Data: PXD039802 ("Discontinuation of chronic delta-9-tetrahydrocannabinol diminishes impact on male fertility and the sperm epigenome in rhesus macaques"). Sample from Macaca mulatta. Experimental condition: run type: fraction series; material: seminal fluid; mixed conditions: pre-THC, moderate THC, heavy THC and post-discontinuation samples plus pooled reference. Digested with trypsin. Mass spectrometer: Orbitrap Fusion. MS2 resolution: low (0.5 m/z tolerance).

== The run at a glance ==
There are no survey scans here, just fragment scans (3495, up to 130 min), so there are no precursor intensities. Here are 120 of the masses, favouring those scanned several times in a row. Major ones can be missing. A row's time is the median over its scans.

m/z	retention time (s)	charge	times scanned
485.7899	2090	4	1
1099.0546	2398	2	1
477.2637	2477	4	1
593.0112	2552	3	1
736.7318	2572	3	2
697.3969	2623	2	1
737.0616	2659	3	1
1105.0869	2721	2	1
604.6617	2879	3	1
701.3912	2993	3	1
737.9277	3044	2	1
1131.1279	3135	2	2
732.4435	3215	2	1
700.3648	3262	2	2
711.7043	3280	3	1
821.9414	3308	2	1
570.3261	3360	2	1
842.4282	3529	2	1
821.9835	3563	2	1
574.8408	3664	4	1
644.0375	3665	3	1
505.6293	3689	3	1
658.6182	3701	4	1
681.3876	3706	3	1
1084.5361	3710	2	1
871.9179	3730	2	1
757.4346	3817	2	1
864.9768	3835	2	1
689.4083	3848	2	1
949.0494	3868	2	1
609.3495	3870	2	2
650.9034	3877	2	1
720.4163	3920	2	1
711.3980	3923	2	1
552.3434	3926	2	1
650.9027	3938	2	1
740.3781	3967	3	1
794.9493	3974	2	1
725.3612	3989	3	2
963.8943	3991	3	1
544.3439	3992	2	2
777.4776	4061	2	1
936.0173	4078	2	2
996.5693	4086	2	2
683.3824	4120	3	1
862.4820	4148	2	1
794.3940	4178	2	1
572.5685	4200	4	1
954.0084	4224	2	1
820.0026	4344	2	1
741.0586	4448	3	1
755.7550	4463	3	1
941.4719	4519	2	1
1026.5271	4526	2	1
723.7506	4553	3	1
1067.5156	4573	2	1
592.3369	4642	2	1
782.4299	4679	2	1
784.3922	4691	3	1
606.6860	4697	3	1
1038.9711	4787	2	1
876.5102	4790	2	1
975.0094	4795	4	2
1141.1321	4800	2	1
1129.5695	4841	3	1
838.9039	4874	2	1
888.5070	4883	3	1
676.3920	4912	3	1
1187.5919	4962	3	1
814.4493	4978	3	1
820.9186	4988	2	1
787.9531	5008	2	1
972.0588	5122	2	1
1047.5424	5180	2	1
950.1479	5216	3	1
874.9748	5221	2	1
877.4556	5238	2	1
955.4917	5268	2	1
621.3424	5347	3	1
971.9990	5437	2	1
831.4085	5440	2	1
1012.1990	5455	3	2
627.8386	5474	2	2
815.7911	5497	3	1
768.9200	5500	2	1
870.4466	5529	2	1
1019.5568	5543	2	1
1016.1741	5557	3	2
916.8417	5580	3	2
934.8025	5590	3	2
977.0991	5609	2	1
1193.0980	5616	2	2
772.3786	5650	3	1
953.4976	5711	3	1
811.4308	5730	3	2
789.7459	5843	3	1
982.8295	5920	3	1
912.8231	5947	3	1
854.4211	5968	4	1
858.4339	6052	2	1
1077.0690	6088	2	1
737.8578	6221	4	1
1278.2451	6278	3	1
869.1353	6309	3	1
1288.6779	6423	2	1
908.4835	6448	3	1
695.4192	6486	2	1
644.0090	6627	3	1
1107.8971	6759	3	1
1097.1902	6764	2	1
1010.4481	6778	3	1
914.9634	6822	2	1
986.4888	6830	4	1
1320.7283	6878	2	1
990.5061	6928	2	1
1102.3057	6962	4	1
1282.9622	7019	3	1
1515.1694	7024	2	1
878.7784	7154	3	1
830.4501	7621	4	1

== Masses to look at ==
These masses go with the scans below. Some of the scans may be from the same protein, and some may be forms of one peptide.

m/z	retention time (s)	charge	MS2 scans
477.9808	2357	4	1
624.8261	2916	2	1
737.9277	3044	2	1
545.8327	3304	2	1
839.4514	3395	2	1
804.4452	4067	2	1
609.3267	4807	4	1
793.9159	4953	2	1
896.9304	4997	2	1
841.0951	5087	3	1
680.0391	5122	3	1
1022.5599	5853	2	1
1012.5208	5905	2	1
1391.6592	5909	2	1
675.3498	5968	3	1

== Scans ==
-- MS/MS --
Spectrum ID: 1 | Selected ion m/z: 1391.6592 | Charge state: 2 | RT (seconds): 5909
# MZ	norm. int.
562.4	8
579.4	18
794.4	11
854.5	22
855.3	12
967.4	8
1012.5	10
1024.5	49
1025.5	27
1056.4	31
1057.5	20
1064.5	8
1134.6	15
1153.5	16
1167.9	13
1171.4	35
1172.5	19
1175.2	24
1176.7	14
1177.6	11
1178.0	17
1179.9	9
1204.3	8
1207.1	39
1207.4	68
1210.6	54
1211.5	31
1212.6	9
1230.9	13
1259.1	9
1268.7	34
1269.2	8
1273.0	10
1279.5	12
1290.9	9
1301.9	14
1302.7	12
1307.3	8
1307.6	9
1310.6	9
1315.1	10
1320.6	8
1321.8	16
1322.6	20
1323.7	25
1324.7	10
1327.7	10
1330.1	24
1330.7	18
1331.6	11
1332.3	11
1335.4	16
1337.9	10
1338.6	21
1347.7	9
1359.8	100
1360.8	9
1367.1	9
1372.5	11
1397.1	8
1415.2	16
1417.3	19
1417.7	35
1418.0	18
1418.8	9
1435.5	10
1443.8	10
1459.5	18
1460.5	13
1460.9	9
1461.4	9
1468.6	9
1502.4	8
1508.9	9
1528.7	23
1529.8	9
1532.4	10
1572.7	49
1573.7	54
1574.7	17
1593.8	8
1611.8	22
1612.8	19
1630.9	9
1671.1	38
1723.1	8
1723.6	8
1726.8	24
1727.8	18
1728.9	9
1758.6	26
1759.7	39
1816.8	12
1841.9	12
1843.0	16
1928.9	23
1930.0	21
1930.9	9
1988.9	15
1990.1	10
Putative peptide: (+304.21)-TC(+57.02)VEFDDC(+57.02)QIWGIC(+57.02)DQK(+304.21)
Confidence: 0.99
Source protein: Low-density lipoprotein receptor-related protein 2 (LRP2, A0A5F8ALS4)
Marked peaks:
579.4  y2
854.5  y4
967.4  y5
1024.5  y6
1210.6  y7
1323.7  y8
1611.8  y10
1726.8  y11
1841.9  y12
1988.9  y13
794.4  b4
1056.4  b6
1171.4  b7
1572.7  b10
1928.9  b13
562.4  y2-NH3
1153.5  b7-H2O
855.3  y4 isotope
1025.5  y6 isotope
1057.5  b6 isotope
1172.5  b7 isotope
1211.5  y7 isotope
1324.7  y8 isotope
1573.7  b10 isotope
1612.8  y10 isotope
1727.8  y11 isotope
1843.0  y12 isotope
1930.0  b13 isotope
1990.1  y13 isotope

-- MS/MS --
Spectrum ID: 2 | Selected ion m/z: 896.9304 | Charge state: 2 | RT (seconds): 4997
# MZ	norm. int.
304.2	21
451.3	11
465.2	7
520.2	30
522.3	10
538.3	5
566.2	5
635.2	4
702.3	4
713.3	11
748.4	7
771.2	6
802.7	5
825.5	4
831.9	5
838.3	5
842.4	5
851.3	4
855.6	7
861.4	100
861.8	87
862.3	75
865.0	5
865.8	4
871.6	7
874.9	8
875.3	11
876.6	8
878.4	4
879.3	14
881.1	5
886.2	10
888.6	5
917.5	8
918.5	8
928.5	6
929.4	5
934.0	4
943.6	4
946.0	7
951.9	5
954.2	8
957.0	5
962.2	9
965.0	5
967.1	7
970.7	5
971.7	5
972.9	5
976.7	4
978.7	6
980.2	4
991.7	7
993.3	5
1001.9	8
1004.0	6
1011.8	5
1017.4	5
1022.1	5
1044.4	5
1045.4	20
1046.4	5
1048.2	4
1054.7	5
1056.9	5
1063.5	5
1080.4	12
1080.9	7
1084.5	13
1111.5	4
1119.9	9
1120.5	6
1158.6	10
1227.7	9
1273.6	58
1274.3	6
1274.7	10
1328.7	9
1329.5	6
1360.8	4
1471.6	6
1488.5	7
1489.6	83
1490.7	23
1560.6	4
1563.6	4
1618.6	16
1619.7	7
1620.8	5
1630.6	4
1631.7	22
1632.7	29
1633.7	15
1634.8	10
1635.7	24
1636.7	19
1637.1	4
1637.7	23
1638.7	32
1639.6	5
Putative peptide: (+304.21)-C(+57.02)TFGFQLDTDER
Confidence: 0.99
Source protein: Low-density lipoprotein receptor-related protein 2 (LRP2, A0A5F8ALS4)
Marked peaks:
304.2  y2
520.2  y4
635.2  y5
748.4  y6
1080.4  y9
1227.7  y10
1328.7  y11
465.2  b1
566.2  b2
713.3  b3
917.5  b5
1045.4  b6
1158.6  b7
1273.6  b8
1489.6  b10
1618.6  b11
1063.5  y9-NH3
1471.6  b10-H2O
538.3  a2
1017.4  a6
1046.4  b6 isotope
1329.5  y11 isotope
1490.7  b10 isotope
1619.7  b11 isotope

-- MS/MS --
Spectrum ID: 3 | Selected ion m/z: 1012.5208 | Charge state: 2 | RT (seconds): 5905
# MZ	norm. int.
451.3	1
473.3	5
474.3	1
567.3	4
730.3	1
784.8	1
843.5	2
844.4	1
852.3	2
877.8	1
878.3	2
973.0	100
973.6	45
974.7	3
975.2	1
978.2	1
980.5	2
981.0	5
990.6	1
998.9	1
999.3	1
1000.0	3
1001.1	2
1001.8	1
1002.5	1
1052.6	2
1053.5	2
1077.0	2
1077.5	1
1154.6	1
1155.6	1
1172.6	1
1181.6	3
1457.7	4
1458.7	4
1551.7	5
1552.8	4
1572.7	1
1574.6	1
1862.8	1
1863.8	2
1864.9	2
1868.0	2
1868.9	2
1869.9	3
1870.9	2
Putative peptide: (+304.21)-FDYIETVTYDGIQR
Confidence: 0.90
Source protein: Low-density lipoprotein receptor-related protein 2 (LRP2, A0A5F8ALS4)
Marked peaks:
473.3  y4
1181.6  y10
1457.7  y12
567.3  b2
843.5  b4
1172.6  b7
1551.7  b10
1154.6  b7-H2O
474.3  y4 isotope
844.4  b4 isotope
1155.6  b7-H2O isotope
1458.7  y12 isotope
1552.8  b10 isotope

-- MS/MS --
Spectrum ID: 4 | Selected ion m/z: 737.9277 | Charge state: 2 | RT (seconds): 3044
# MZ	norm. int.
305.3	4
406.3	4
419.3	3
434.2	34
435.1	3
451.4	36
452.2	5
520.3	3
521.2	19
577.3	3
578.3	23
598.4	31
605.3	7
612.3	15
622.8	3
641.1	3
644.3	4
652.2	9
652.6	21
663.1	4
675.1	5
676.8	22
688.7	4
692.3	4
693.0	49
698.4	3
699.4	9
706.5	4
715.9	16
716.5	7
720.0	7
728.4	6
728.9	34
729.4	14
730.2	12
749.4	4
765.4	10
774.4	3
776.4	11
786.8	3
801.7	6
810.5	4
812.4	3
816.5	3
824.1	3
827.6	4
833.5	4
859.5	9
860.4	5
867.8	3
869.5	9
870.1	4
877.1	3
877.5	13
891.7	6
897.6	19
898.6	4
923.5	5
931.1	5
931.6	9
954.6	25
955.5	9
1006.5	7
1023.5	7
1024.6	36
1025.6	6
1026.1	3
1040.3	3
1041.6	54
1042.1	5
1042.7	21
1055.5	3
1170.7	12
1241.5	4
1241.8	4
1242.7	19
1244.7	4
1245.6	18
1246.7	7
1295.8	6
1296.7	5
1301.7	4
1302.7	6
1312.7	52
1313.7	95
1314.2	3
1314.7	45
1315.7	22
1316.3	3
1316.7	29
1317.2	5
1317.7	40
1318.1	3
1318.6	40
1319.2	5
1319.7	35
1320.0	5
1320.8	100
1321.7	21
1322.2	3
Putative peptide: (+304.21)-ESGPTTFK(+304.21)
Confidence: 0.99
Source protein: Ig-like domain-containing protein (EGK_18625, G7MWV9)
Marked peaks:
451.4  y1
598.4  y2
699.4  y3
897.6  y5
954.6  y6
1041.6  y7
434.2  b1
521.2  b2
578.3  b3
776.4  b5
877.5  b6
1024.6  b7
1023.5  y7-H2O
859.5  b6-H2O
1006.5  b7-H2O
406.3  a1
728.9  precursor-H2O 2+
435.1  b1 isotope
452.2  y1 isotope
860.4  b6-H2O isotope
898.6  y5 isotope
955.5  y6 isotope
1025.6  b7 isotope

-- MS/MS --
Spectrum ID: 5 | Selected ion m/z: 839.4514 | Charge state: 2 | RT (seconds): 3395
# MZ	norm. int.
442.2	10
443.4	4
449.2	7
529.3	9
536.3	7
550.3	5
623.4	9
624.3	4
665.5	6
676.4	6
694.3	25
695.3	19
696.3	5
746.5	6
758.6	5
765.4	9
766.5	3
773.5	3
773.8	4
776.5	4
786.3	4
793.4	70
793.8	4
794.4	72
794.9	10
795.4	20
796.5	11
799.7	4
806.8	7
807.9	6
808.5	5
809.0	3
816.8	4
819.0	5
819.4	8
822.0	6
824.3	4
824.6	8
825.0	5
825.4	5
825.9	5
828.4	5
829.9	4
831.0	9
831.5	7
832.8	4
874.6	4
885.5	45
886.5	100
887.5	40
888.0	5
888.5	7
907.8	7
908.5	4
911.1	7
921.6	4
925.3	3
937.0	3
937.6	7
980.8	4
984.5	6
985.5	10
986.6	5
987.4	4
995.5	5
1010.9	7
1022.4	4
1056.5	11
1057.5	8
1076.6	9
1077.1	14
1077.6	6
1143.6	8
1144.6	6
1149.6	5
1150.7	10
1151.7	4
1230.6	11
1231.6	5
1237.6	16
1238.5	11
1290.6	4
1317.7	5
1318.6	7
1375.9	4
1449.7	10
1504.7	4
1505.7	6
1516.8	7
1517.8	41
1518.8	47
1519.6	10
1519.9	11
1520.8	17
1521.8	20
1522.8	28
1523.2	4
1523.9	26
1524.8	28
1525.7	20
Putative peptide: (+304.21)-GSSSAVPC(+57.02)VSPGLR
Confidence: 0.90
Source protein: Reticulon-4 receptor-like 1 (RTN4RL1, I2CTX1)
Marked peaks:
442.2  y4
529.3  y5
885.5  y8
984.5  y9
449.2  b2
536.3  b3
623.4  b4
694.3  b5
793.4  b6
1149.6  b9
676.4  b5-H2O
765.4  a6
624.3  b4 isotope

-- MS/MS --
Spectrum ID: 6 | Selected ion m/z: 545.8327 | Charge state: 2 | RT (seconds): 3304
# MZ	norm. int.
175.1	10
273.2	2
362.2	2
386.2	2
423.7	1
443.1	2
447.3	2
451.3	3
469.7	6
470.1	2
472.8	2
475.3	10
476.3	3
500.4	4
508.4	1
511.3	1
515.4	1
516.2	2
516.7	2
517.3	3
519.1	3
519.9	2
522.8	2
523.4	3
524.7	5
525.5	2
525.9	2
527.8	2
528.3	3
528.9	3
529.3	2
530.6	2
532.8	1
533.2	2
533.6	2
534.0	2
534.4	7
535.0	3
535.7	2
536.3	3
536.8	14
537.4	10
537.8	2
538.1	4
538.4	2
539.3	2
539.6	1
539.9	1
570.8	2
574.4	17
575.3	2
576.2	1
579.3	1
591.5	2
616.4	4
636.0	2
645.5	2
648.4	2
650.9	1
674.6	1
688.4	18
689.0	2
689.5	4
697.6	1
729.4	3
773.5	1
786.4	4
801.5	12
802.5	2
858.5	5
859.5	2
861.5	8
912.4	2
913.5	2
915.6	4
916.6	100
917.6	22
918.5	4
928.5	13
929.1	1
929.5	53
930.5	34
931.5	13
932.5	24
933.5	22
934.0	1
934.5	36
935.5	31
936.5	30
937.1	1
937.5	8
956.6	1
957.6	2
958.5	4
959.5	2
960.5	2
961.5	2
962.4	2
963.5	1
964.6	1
Putative peptide: (+304.21)-GLVNLDR
Confidence: 0.99
Source protein: Reticulon-4 receptor-like 1 (RTN4RL1, I2CTX1)
Marked peaks:
175.1  y1
517.3  y4
616.4  y5
729.4  y6
362.2  b1
475.3  b2
574.4  b3
688.4  b4
801.5  b5
916.6  b6
273.2  y2-NH3
536.8  precursor-H2O 2+
476.3  b2 isotope
575.3  b3 isotope
802.5  b5 isotope
917.6  b6 isotope

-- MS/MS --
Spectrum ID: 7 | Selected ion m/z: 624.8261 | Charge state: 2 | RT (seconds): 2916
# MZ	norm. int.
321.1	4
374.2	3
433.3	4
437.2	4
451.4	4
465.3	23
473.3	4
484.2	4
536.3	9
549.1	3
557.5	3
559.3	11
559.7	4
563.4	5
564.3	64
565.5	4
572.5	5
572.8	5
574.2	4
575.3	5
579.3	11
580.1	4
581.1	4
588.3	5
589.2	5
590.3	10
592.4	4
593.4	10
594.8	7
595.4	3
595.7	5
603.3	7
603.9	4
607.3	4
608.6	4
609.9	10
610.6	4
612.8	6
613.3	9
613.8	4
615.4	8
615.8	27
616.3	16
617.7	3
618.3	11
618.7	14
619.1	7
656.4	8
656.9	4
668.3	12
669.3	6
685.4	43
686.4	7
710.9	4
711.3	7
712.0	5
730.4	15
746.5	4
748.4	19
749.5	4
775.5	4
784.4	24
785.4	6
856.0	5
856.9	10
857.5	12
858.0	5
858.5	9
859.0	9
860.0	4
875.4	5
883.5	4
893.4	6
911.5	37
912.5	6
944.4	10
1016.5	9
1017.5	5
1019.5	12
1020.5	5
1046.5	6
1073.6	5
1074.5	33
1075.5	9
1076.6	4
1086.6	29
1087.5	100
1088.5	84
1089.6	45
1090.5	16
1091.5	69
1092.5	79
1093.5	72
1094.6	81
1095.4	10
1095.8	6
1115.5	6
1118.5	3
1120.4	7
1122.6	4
Putative peptide: (+304.21)-C(+57.02)VPSYYR
Confidence: 0.99
Source protein: Low-density lipoprotein receptor-related protein 2 (LRP2, A0A5F8ALS4)
Marked peaks:
588.3  y4
685.4  y5
784.4  y6
465.3  b1
564.3  b2
748.4  b4
911.5  b5
1074.5  b6
321.1  y2-NH3
484.2  y3-NH3
668.3  y5-NH3
730.4  b4-H2O
893.4  b5-H2O
437.2  a1
536.3  a2
883.5  a5
615.8  precursor-H2O 2+
565.5  b2 isotope
669.3  y5-NH3 isotope
686.4  y5 isotope
749.5  b4 isotope
785.4  y6 isotope
912.5  b5 isotope
1075.5  b6 isotope

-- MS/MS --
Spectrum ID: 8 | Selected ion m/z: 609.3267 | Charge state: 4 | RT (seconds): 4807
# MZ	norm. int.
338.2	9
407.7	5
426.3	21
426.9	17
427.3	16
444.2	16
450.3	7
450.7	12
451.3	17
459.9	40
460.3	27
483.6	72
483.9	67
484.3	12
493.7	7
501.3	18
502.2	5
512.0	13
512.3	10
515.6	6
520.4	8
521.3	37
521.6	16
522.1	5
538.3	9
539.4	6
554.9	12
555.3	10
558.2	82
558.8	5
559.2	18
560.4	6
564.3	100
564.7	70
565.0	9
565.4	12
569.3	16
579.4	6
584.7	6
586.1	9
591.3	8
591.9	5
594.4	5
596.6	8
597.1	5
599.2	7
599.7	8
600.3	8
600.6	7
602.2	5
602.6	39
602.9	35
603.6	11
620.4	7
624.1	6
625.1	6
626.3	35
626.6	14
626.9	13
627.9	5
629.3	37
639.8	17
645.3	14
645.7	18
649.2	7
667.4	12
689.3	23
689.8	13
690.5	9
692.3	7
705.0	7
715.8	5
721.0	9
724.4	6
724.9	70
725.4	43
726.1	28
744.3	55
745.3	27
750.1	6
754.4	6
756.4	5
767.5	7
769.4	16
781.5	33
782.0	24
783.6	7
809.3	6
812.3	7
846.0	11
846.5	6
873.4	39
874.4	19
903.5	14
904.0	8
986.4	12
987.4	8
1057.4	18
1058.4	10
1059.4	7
Putative peptide: (+304.21)-GTTHLLVHDVALEDAGYYR
Confidence: 0.99
Source protein: Interleukin-1 receptor type 2 (EGK_05626, A0A8J8XTE9)
Marked peaks:
338.2  y2
501.3  y3
558.2  y4
629.3  y5
744.3  y6
873.4  y7
986.4  y8
493.7  y8 2+
1057.4  y9
705.0  y12 2+
564.3  b3
407.7  b5 2+
639.8  b9 2+
689.3  b10 2+
459.9  b10 3+
724.9  b11 2+
483.6  b11 3+
781.5  b12 2+
846.0  b13 2+
564.7  b13 3+
903.5  b14 2+
602.6  b14 3+
626.3  b15 3+
502.2  y3 isotope
745.3  y6 isotope
874.4  y7 isotope
987.4  y8 isotope
1058.4  y9 isotope

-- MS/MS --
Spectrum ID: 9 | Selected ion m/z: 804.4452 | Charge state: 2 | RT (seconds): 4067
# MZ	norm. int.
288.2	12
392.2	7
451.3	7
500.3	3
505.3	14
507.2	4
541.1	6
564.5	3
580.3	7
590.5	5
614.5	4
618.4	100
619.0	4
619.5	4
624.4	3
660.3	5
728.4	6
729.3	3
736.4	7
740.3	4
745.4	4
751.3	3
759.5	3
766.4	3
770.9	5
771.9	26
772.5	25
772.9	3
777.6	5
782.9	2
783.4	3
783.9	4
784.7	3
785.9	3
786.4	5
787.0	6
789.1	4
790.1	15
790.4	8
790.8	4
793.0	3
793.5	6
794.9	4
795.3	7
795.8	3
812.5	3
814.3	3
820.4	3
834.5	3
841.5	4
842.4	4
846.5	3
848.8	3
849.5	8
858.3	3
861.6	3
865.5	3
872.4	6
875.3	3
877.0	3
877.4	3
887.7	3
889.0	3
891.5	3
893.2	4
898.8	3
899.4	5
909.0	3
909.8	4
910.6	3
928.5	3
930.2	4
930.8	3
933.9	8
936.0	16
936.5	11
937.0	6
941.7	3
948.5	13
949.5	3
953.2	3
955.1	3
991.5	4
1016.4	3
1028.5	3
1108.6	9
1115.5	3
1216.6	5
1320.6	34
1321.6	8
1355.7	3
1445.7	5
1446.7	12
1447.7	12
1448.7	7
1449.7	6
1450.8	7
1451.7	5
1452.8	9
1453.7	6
Putative peptide: (+304.21)-STSGVLVC(+57.02)PDLR
Confidence: 0.99
Source protein: Interleukin-1 receptor type 2 (EGK_05626, A0A8J8XTE9)
Marked peaks:
288.2  y2
500.3  y4
660.3  y5
872.4  y7
1028.5  y9
1115.5  y10
1216.6  y11
392.2  b1
580.3  b3
736.4  b5
849.5  b6
948.5  b7
1108.6  b8
1320.6  b10
949.5  b7 isotope
1321.6  b10 isotope

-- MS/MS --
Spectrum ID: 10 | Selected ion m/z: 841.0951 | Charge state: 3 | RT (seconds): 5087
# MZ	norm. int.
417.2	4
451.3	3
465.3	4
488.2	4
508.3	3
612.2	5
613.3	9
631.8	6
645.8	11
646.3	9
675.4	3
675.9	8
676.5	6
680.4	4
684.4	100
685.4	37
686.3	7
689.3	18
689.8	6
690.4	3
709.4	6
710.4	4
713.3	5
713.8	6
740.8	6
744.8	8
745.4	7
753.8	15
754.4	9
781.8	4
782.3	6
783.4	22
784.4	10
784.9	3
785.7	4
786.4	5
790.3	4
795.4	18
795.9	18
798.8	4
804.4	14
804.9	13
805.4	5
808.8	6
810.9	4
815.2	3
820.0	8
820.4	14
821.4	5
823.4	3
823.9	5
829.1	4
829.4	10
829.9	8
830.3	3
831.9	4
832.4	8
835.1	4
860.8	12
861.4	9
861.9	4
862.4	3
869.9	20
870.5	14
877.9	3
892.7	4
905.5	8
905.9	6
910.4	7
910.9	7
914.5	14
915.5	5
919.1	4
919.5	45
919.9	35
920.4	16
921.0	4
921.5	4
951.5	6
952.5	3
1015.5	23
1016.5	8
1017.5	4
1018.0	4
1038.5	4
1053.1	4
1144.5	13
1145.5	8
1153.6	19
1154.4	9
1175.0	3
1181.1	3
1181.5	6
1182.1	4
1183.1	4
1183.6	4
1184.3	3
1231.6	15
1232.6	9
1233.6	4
Putative peptide: (+304.21)-GFSLELSDHSETMVPVAGQGR
Confidence: 0.99
Source protein: Low-density lipoprotein receptor-related protein 2 (LRP2, A0A5F8ALS4)
Marked peaks:
417.2  y4
488.2  y5
684.4  y7
783.4  y8
914.5  y9
1015.5  y10
1144.5  y11
1231.6  y12
709.4  b4
951.5  b6
1038.5  b7
1153.6  b8
645.8  b9 2+
689.3  b10 2+
753.8  b11 2+
804.4  b12 2+
869.9  b13 2+
919.5  b14 2+
820.4  b5-H2O
744.8  b11-H2O 2+
795.4  b12-H2O 2+
860.8  b13-H2O 2+
685.4  y7 isotope
784.4  y8 isotope
821.4  b5-H2O isotope
915.5  y9 isotope
952.5  b6 isotope
1016.5  y10 isotope
1154.4  b8 isotope
1232.6  y12 isotope

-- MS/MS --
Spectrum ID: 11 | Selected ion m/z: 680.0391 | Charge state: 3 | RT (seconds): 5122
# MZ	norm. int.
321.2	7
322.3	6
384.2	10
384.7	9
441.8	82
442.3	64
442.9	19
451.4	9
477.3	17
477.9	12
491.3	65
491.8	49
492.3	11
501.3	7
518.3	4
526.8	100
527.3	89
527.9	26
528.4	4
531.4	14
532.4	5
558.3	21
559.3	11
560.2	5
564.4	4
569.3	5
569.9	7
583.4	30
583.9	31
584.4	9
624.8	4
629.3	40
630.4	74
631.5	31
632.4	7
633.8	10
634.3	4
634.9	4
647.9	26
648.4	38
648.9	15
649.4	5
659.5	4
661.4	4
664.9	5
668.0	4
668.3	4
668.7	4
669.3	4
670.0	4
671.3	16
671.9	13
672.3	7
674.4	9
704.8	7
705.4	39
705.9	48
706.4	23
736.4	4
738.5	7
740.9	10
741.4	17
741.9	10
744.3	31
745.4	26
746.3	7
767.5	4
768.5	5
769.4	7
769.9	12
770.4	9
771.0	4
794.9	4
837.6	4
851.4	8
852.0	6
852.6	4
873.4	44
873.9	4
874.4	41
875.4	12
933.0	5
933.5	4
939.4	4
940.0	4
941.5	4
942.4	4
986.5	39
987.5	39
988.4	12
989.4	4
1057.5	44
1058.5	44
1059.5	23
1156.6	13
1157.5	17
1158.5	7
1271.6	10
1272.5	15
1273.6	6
Relative to scan 8, the neutral mass is about 396.18 Da lighter. The peaks in common include scan 8's y3, y4, y5, y6, y7, y8 and y9. Shifted by that mass, divided by the ion's charge: that scan's b9 2+ to 441.8 (b5 2+ here), b10 2+ to 491.3 (b6 2+ here), b11 2+ to 526.8 (b7 2+ here), b12 2+ to 583.4 (b8 2+ here), b13 2+ to 647.9 (b9 2+ here).
Putative peptide: (+304.21)-LLVHDVALEDAGYYR
Confidence: 0.99
Source protein: Interleukin-1 receptor type 2 (EGK_05626, A0A8J8XTE9)
Marked peaks:
501.3  y3
558.3  y4
629.3  y5
744.3  y6
873.4  y7
986.5  y8
1057.5  y9
1156.6  y10
1271.6  y11
531.4  b2
630.4  b3
767.5  b4
384.2  b4 2+
441.8  b5 2+
491.3  b6 2+
526.8  b7 2+
583.4  b8 2+
647.9  b9 2+
705.9  b10 2+
740.9  b11 2+
769.9  b12 2+
532.4  b2 isotope
631.5  b3 isotope

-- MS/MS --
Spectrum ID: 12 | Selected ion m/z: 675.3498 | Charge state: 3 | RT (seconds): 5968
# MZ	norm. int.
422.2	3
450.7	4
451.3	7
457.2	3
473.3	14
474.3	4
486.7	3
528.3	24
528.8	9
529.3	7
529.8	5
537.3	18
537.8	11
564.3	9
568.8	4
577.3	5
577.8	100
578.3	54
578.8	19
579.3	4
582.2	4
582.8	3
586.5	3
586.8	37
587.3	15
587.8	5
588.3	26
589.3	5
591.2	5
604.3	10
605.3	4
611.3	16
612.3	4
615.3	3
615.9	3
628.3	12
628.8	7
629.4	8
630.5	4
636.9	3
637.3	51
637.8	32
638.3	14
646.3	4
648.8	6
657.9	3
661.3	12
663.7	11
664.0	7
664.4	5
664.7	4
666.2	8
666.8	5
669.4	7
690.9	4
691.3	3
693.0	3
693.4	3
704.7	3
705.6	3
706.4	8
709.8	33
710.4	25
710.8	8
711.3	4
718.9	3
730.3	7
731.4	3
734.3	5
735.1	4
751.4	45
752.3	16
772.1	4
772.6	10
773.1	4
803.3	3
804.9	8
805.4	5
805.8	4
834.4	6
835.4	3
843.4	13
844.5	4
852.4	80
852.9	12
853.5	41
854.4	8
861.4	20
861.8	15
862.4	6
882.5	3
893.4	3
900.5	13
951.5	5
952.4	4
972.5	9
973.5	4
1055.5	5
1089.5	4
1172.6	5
Same neutral mass as scan 3, in a different charge state. The peaks in common include scan 3's b4, b7 and y4.
Putative peptide: (+304.21)-FDYIETVTYDGIQR
Confidence: 0.99
Source protein: Low-density lipoprotein receptor-related protein 2 (LRP2, A0A5F8ALS4)
Marked peaks:
473.3  y4
588.3  y5
751.4  y6
852.4  y7
951.5  y8
730.3  b3
843.4  b4
972.5  b5
1172.6  b7
586.8  b7 2+
637.3  b8 2+
861.4  b12 2+
577.8  b7-H2O 2+
628.3  b8-H2O 2+
709.8  b9-H2O 2+
474.3  y4 isotope
589.3  y5 isotope
731.4  b3 isotope
752.3  y6 isotope
844.5  b4 isotope
973.5  b5 isotope

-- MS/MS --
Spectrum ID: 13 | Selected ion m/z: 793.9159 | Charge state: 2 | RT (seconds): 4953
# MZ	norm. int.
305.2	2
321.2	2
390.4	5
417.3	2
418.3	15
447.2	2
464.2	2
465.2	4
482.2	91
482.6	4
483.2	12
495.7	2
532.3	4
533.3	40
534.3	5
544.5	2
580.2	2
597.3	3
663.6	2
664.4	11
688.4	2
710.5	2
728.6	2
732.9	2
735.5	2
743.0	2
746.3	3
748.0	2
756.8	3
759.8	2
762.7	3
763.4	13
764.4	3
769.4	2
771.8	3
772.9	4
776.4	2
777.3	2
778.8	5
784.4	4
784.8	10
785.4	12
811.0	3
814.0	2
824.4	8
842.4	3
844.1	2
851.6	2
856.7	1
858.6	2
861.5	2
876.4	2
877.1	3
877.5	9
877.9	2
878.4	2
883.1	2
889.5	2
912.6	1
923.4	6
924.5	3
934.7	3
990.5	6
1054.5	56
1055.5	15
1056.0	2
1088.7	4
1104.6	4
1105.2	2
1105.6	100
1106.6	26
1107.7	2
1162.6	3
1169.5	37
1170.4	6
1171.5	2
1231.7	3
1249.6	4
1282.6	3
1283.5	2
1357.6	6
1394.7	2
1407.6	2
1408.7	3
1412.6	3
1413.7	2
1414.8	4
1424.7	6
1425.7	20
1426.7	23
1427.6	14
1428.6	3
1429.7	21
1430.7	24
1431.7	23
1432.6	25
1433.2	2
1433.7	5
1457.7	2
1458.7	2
Putative peptide: (+304.21)-IDMVNLDGSYR
Confidence: 0.99
Source protein: Low-density lipoprotein receptor-related protein 2 (LRP2, A0A5F8ALS4)
Marked peaks:
482.2  y4
597.3  y5
824.4  y7
923.4  y8
1054.5  y9
1169.5  y10
418.3  b1
533.3  b2
664.4  b3
763.4  b4
877.5  b5
990.5  b6
1105.6  b7
1162.6  b8
1249.6  b9
1412.6  b10
321.2  y2-NH3
465.2  y4-NH3
1231.7  b9-H2O
1394.7  b10-H2O
390.4  a1
784.8  precursor-H2O 2+
534.3  b2 isotope
764.4  b4 isotope
924.5  y8 isotope
1055.5  y9 isotope
1106.6  b7 isotope
1170.4  y10 isotope
1413.7  b10 isotope

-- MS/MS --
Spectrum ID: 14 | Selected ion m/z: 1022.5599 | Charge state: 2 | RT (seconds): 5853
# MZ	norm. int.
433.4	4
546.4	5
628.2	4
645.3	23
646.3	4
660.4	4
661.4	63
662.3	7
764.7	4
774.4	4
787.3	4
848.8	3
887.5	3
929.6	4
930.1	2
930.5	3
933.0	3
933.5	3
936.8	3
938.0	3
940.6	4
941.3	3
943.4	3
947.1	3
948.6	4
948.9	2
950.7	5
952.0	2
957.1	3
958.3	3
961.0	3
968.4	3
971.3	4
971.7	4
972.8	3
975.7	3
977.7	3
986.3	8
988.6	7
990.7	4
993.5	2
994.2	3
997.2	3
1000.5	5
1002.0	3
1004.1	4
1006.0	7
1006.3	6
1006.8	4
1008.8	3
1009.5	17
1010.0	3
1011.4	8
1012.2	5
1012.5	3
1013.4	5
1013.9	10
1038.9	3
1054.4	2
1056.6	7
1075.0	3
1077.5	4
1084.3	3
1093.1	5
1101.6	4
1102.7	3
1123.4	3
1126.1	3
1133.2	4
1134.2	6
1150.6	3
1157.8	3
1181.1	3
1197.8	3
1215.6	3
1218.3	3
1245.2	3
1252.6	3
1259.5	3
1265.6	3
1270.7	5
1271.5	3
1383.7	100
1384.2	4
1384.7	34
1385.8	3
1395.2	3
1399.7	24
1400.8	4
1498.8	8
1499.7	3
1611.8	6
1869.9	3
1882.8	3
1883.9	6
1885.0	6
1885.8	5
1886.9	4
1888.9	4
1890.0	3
Putative peptide: (+304.21)-QLDPANITLEPMEIR
Confidence: 0.99
Source protein: Alpha-mannosidase (WDR83OS, F7BW43)
Marked peaks:
645.3  y5
774.4  y6
887.5  y7
988.6  y8
1101.6  y9
1215.6  y10
1383.7  y12
1498.8  y13
1611.8  y14
433.4  b1
546.4  b2
661.4  b3
1056.6  b7
1157.8  b8
1270.7  b9
1399.7  b10
1869.9  b14
646.3  y5 isotope
662.3  b3 isotope
1102.7  y9 isotope
1271.5  b9 isotope
1400.8  b10 isotope
1499.7  y13 isotope

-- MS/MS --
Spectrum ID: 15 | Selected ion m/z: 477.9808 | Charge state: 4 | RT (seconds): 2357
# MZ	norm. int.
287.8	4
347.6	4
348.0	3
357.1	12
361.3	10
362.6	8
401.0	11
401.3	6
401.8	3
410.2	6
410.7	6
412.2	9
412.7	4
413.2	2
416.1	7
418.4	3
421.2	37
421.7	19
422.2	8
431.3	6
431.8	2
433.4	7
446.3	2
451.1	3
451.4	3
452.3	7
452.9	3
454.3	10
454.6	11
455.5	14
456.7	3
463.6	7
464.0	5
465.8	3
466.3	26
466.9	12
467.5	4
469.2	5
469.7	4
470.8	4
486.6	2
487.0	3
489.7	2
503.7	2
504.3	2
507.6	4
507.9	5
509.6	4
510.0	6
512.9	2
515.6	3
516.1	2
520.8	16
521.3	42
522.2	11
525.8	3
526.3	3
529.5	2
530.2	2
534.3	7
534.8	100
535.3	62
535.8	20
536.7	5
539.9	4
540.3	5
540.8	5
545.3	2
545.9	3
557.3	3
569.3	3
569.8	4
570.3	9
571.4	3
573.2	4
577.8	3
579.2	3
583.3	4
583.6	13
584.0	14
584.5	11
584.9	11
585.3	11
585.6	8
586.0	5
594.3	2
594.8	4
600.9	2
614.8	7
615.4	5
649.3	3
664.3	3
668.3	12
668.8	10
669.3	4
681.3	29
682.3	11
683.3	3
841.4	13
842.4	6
Putative peptide: (+304.21)-IRPMEHC(+57.02)C(+57.02)C(+57.02)SVR
Confidence: 0.99
Source protein: Adhesion G-protein coupled receptor G2 (EGK_20311, A0A8J8Y8Z3)
Marked peaks:
361.3  y3
521.3  y4
681.3  y5
841.4  y6
421.2  y6 2+
668.3  y10 2+
418.4  b1
466.3  b5 2+
534.8  b6 2+
412.2  y6-H2O 2+
522.2  y4 isotope
682.3  y5 isotope
842.4  y6 isotope

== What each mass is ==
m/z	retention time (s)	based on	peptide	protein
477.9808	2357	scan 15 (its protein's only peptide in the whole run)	(+304.21)-IRPMEHC(+57.02)C(+57.02)C(+57.02)SVR	Adhesion G-protein coupled receptor G2 (A0A8J8Y8Z3) (rests on one peptide)
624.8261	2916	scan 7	(+304.21)-C(+57.02)VPSYYR	LRP2
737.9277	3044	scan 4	(+304.21)-ESGPTTFK(+304.21)	Ig-like domain-containing protein (G7MWV9)
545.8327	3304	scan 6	(+304.21)-GLVNLDR	RTN4RL1
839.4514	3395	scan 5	(+304.21)-GSSSAVPC(+57.02)VSPGLR	RTN4RL1
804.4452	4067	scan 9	(+304.21)-STSGVLVC(+57.02)PDLR	Interleukin-1 receptor type 2 (A0A8J8XTE9)
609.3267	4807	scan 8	(+304.21)-GTTHLLVHDVALEDAGYYR	Interleukin-1 receptor type 2 (A0A8J8XTE9)
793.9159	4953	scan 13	(+304.21)-IDMVNLDGSYR	LRP2
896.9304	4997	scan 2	(+304.21)-C(+57.02)TFGFQLDTDER	LRP2
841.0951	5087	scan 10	(+304.21)-GFSLELSDHSETMVPVAGQGR	LRP2
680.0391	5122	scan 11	(+304.21)-LLVHDVALEDAGYYR	Interleukin-1 receptor type 2 (A0A8J8XTE9)
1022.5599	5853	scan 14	(+304.21)-QLDPANITLEPMEIR	WDR83OS
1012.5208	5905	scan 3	(+304.21)-FDYIETVTYDGIQR	LRP2
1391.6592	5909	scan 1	(+304.21)-TC(+57.02)VEFDDC(+57.02)QIWGIC(+57.02)DQK(+304.21)	LRP2
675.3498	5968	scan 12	(+304.21)-FDYIETVTYDGIQR	LRP2

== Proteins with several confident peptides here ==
- Scans 1, 2, 3, 7, 10, 12 and 13: 6 peptides of Low-density lipoprotein receptor-related protein 2 (LRP2, A0A5F8ALS4). These scans cover residues 345-361, 491-501, 578-591, 691-702, 1038-1044 and 2080-2100 of its 4660 residues.
- Scans 5 and 6: 2 peptides of Reticulon-4 receptor-like 1 (RTN4RL1, I2CTX1). These scans cover residues 195-201 and 275-288 of its 445 residues.
- Scans 8, 9 and 11: 3 peptides of Interleukin-1 receptor type 2 (EGK_05626, A0A8J8XTE9). These scans cover residues 145-156 and 188-206 of its 398 residues.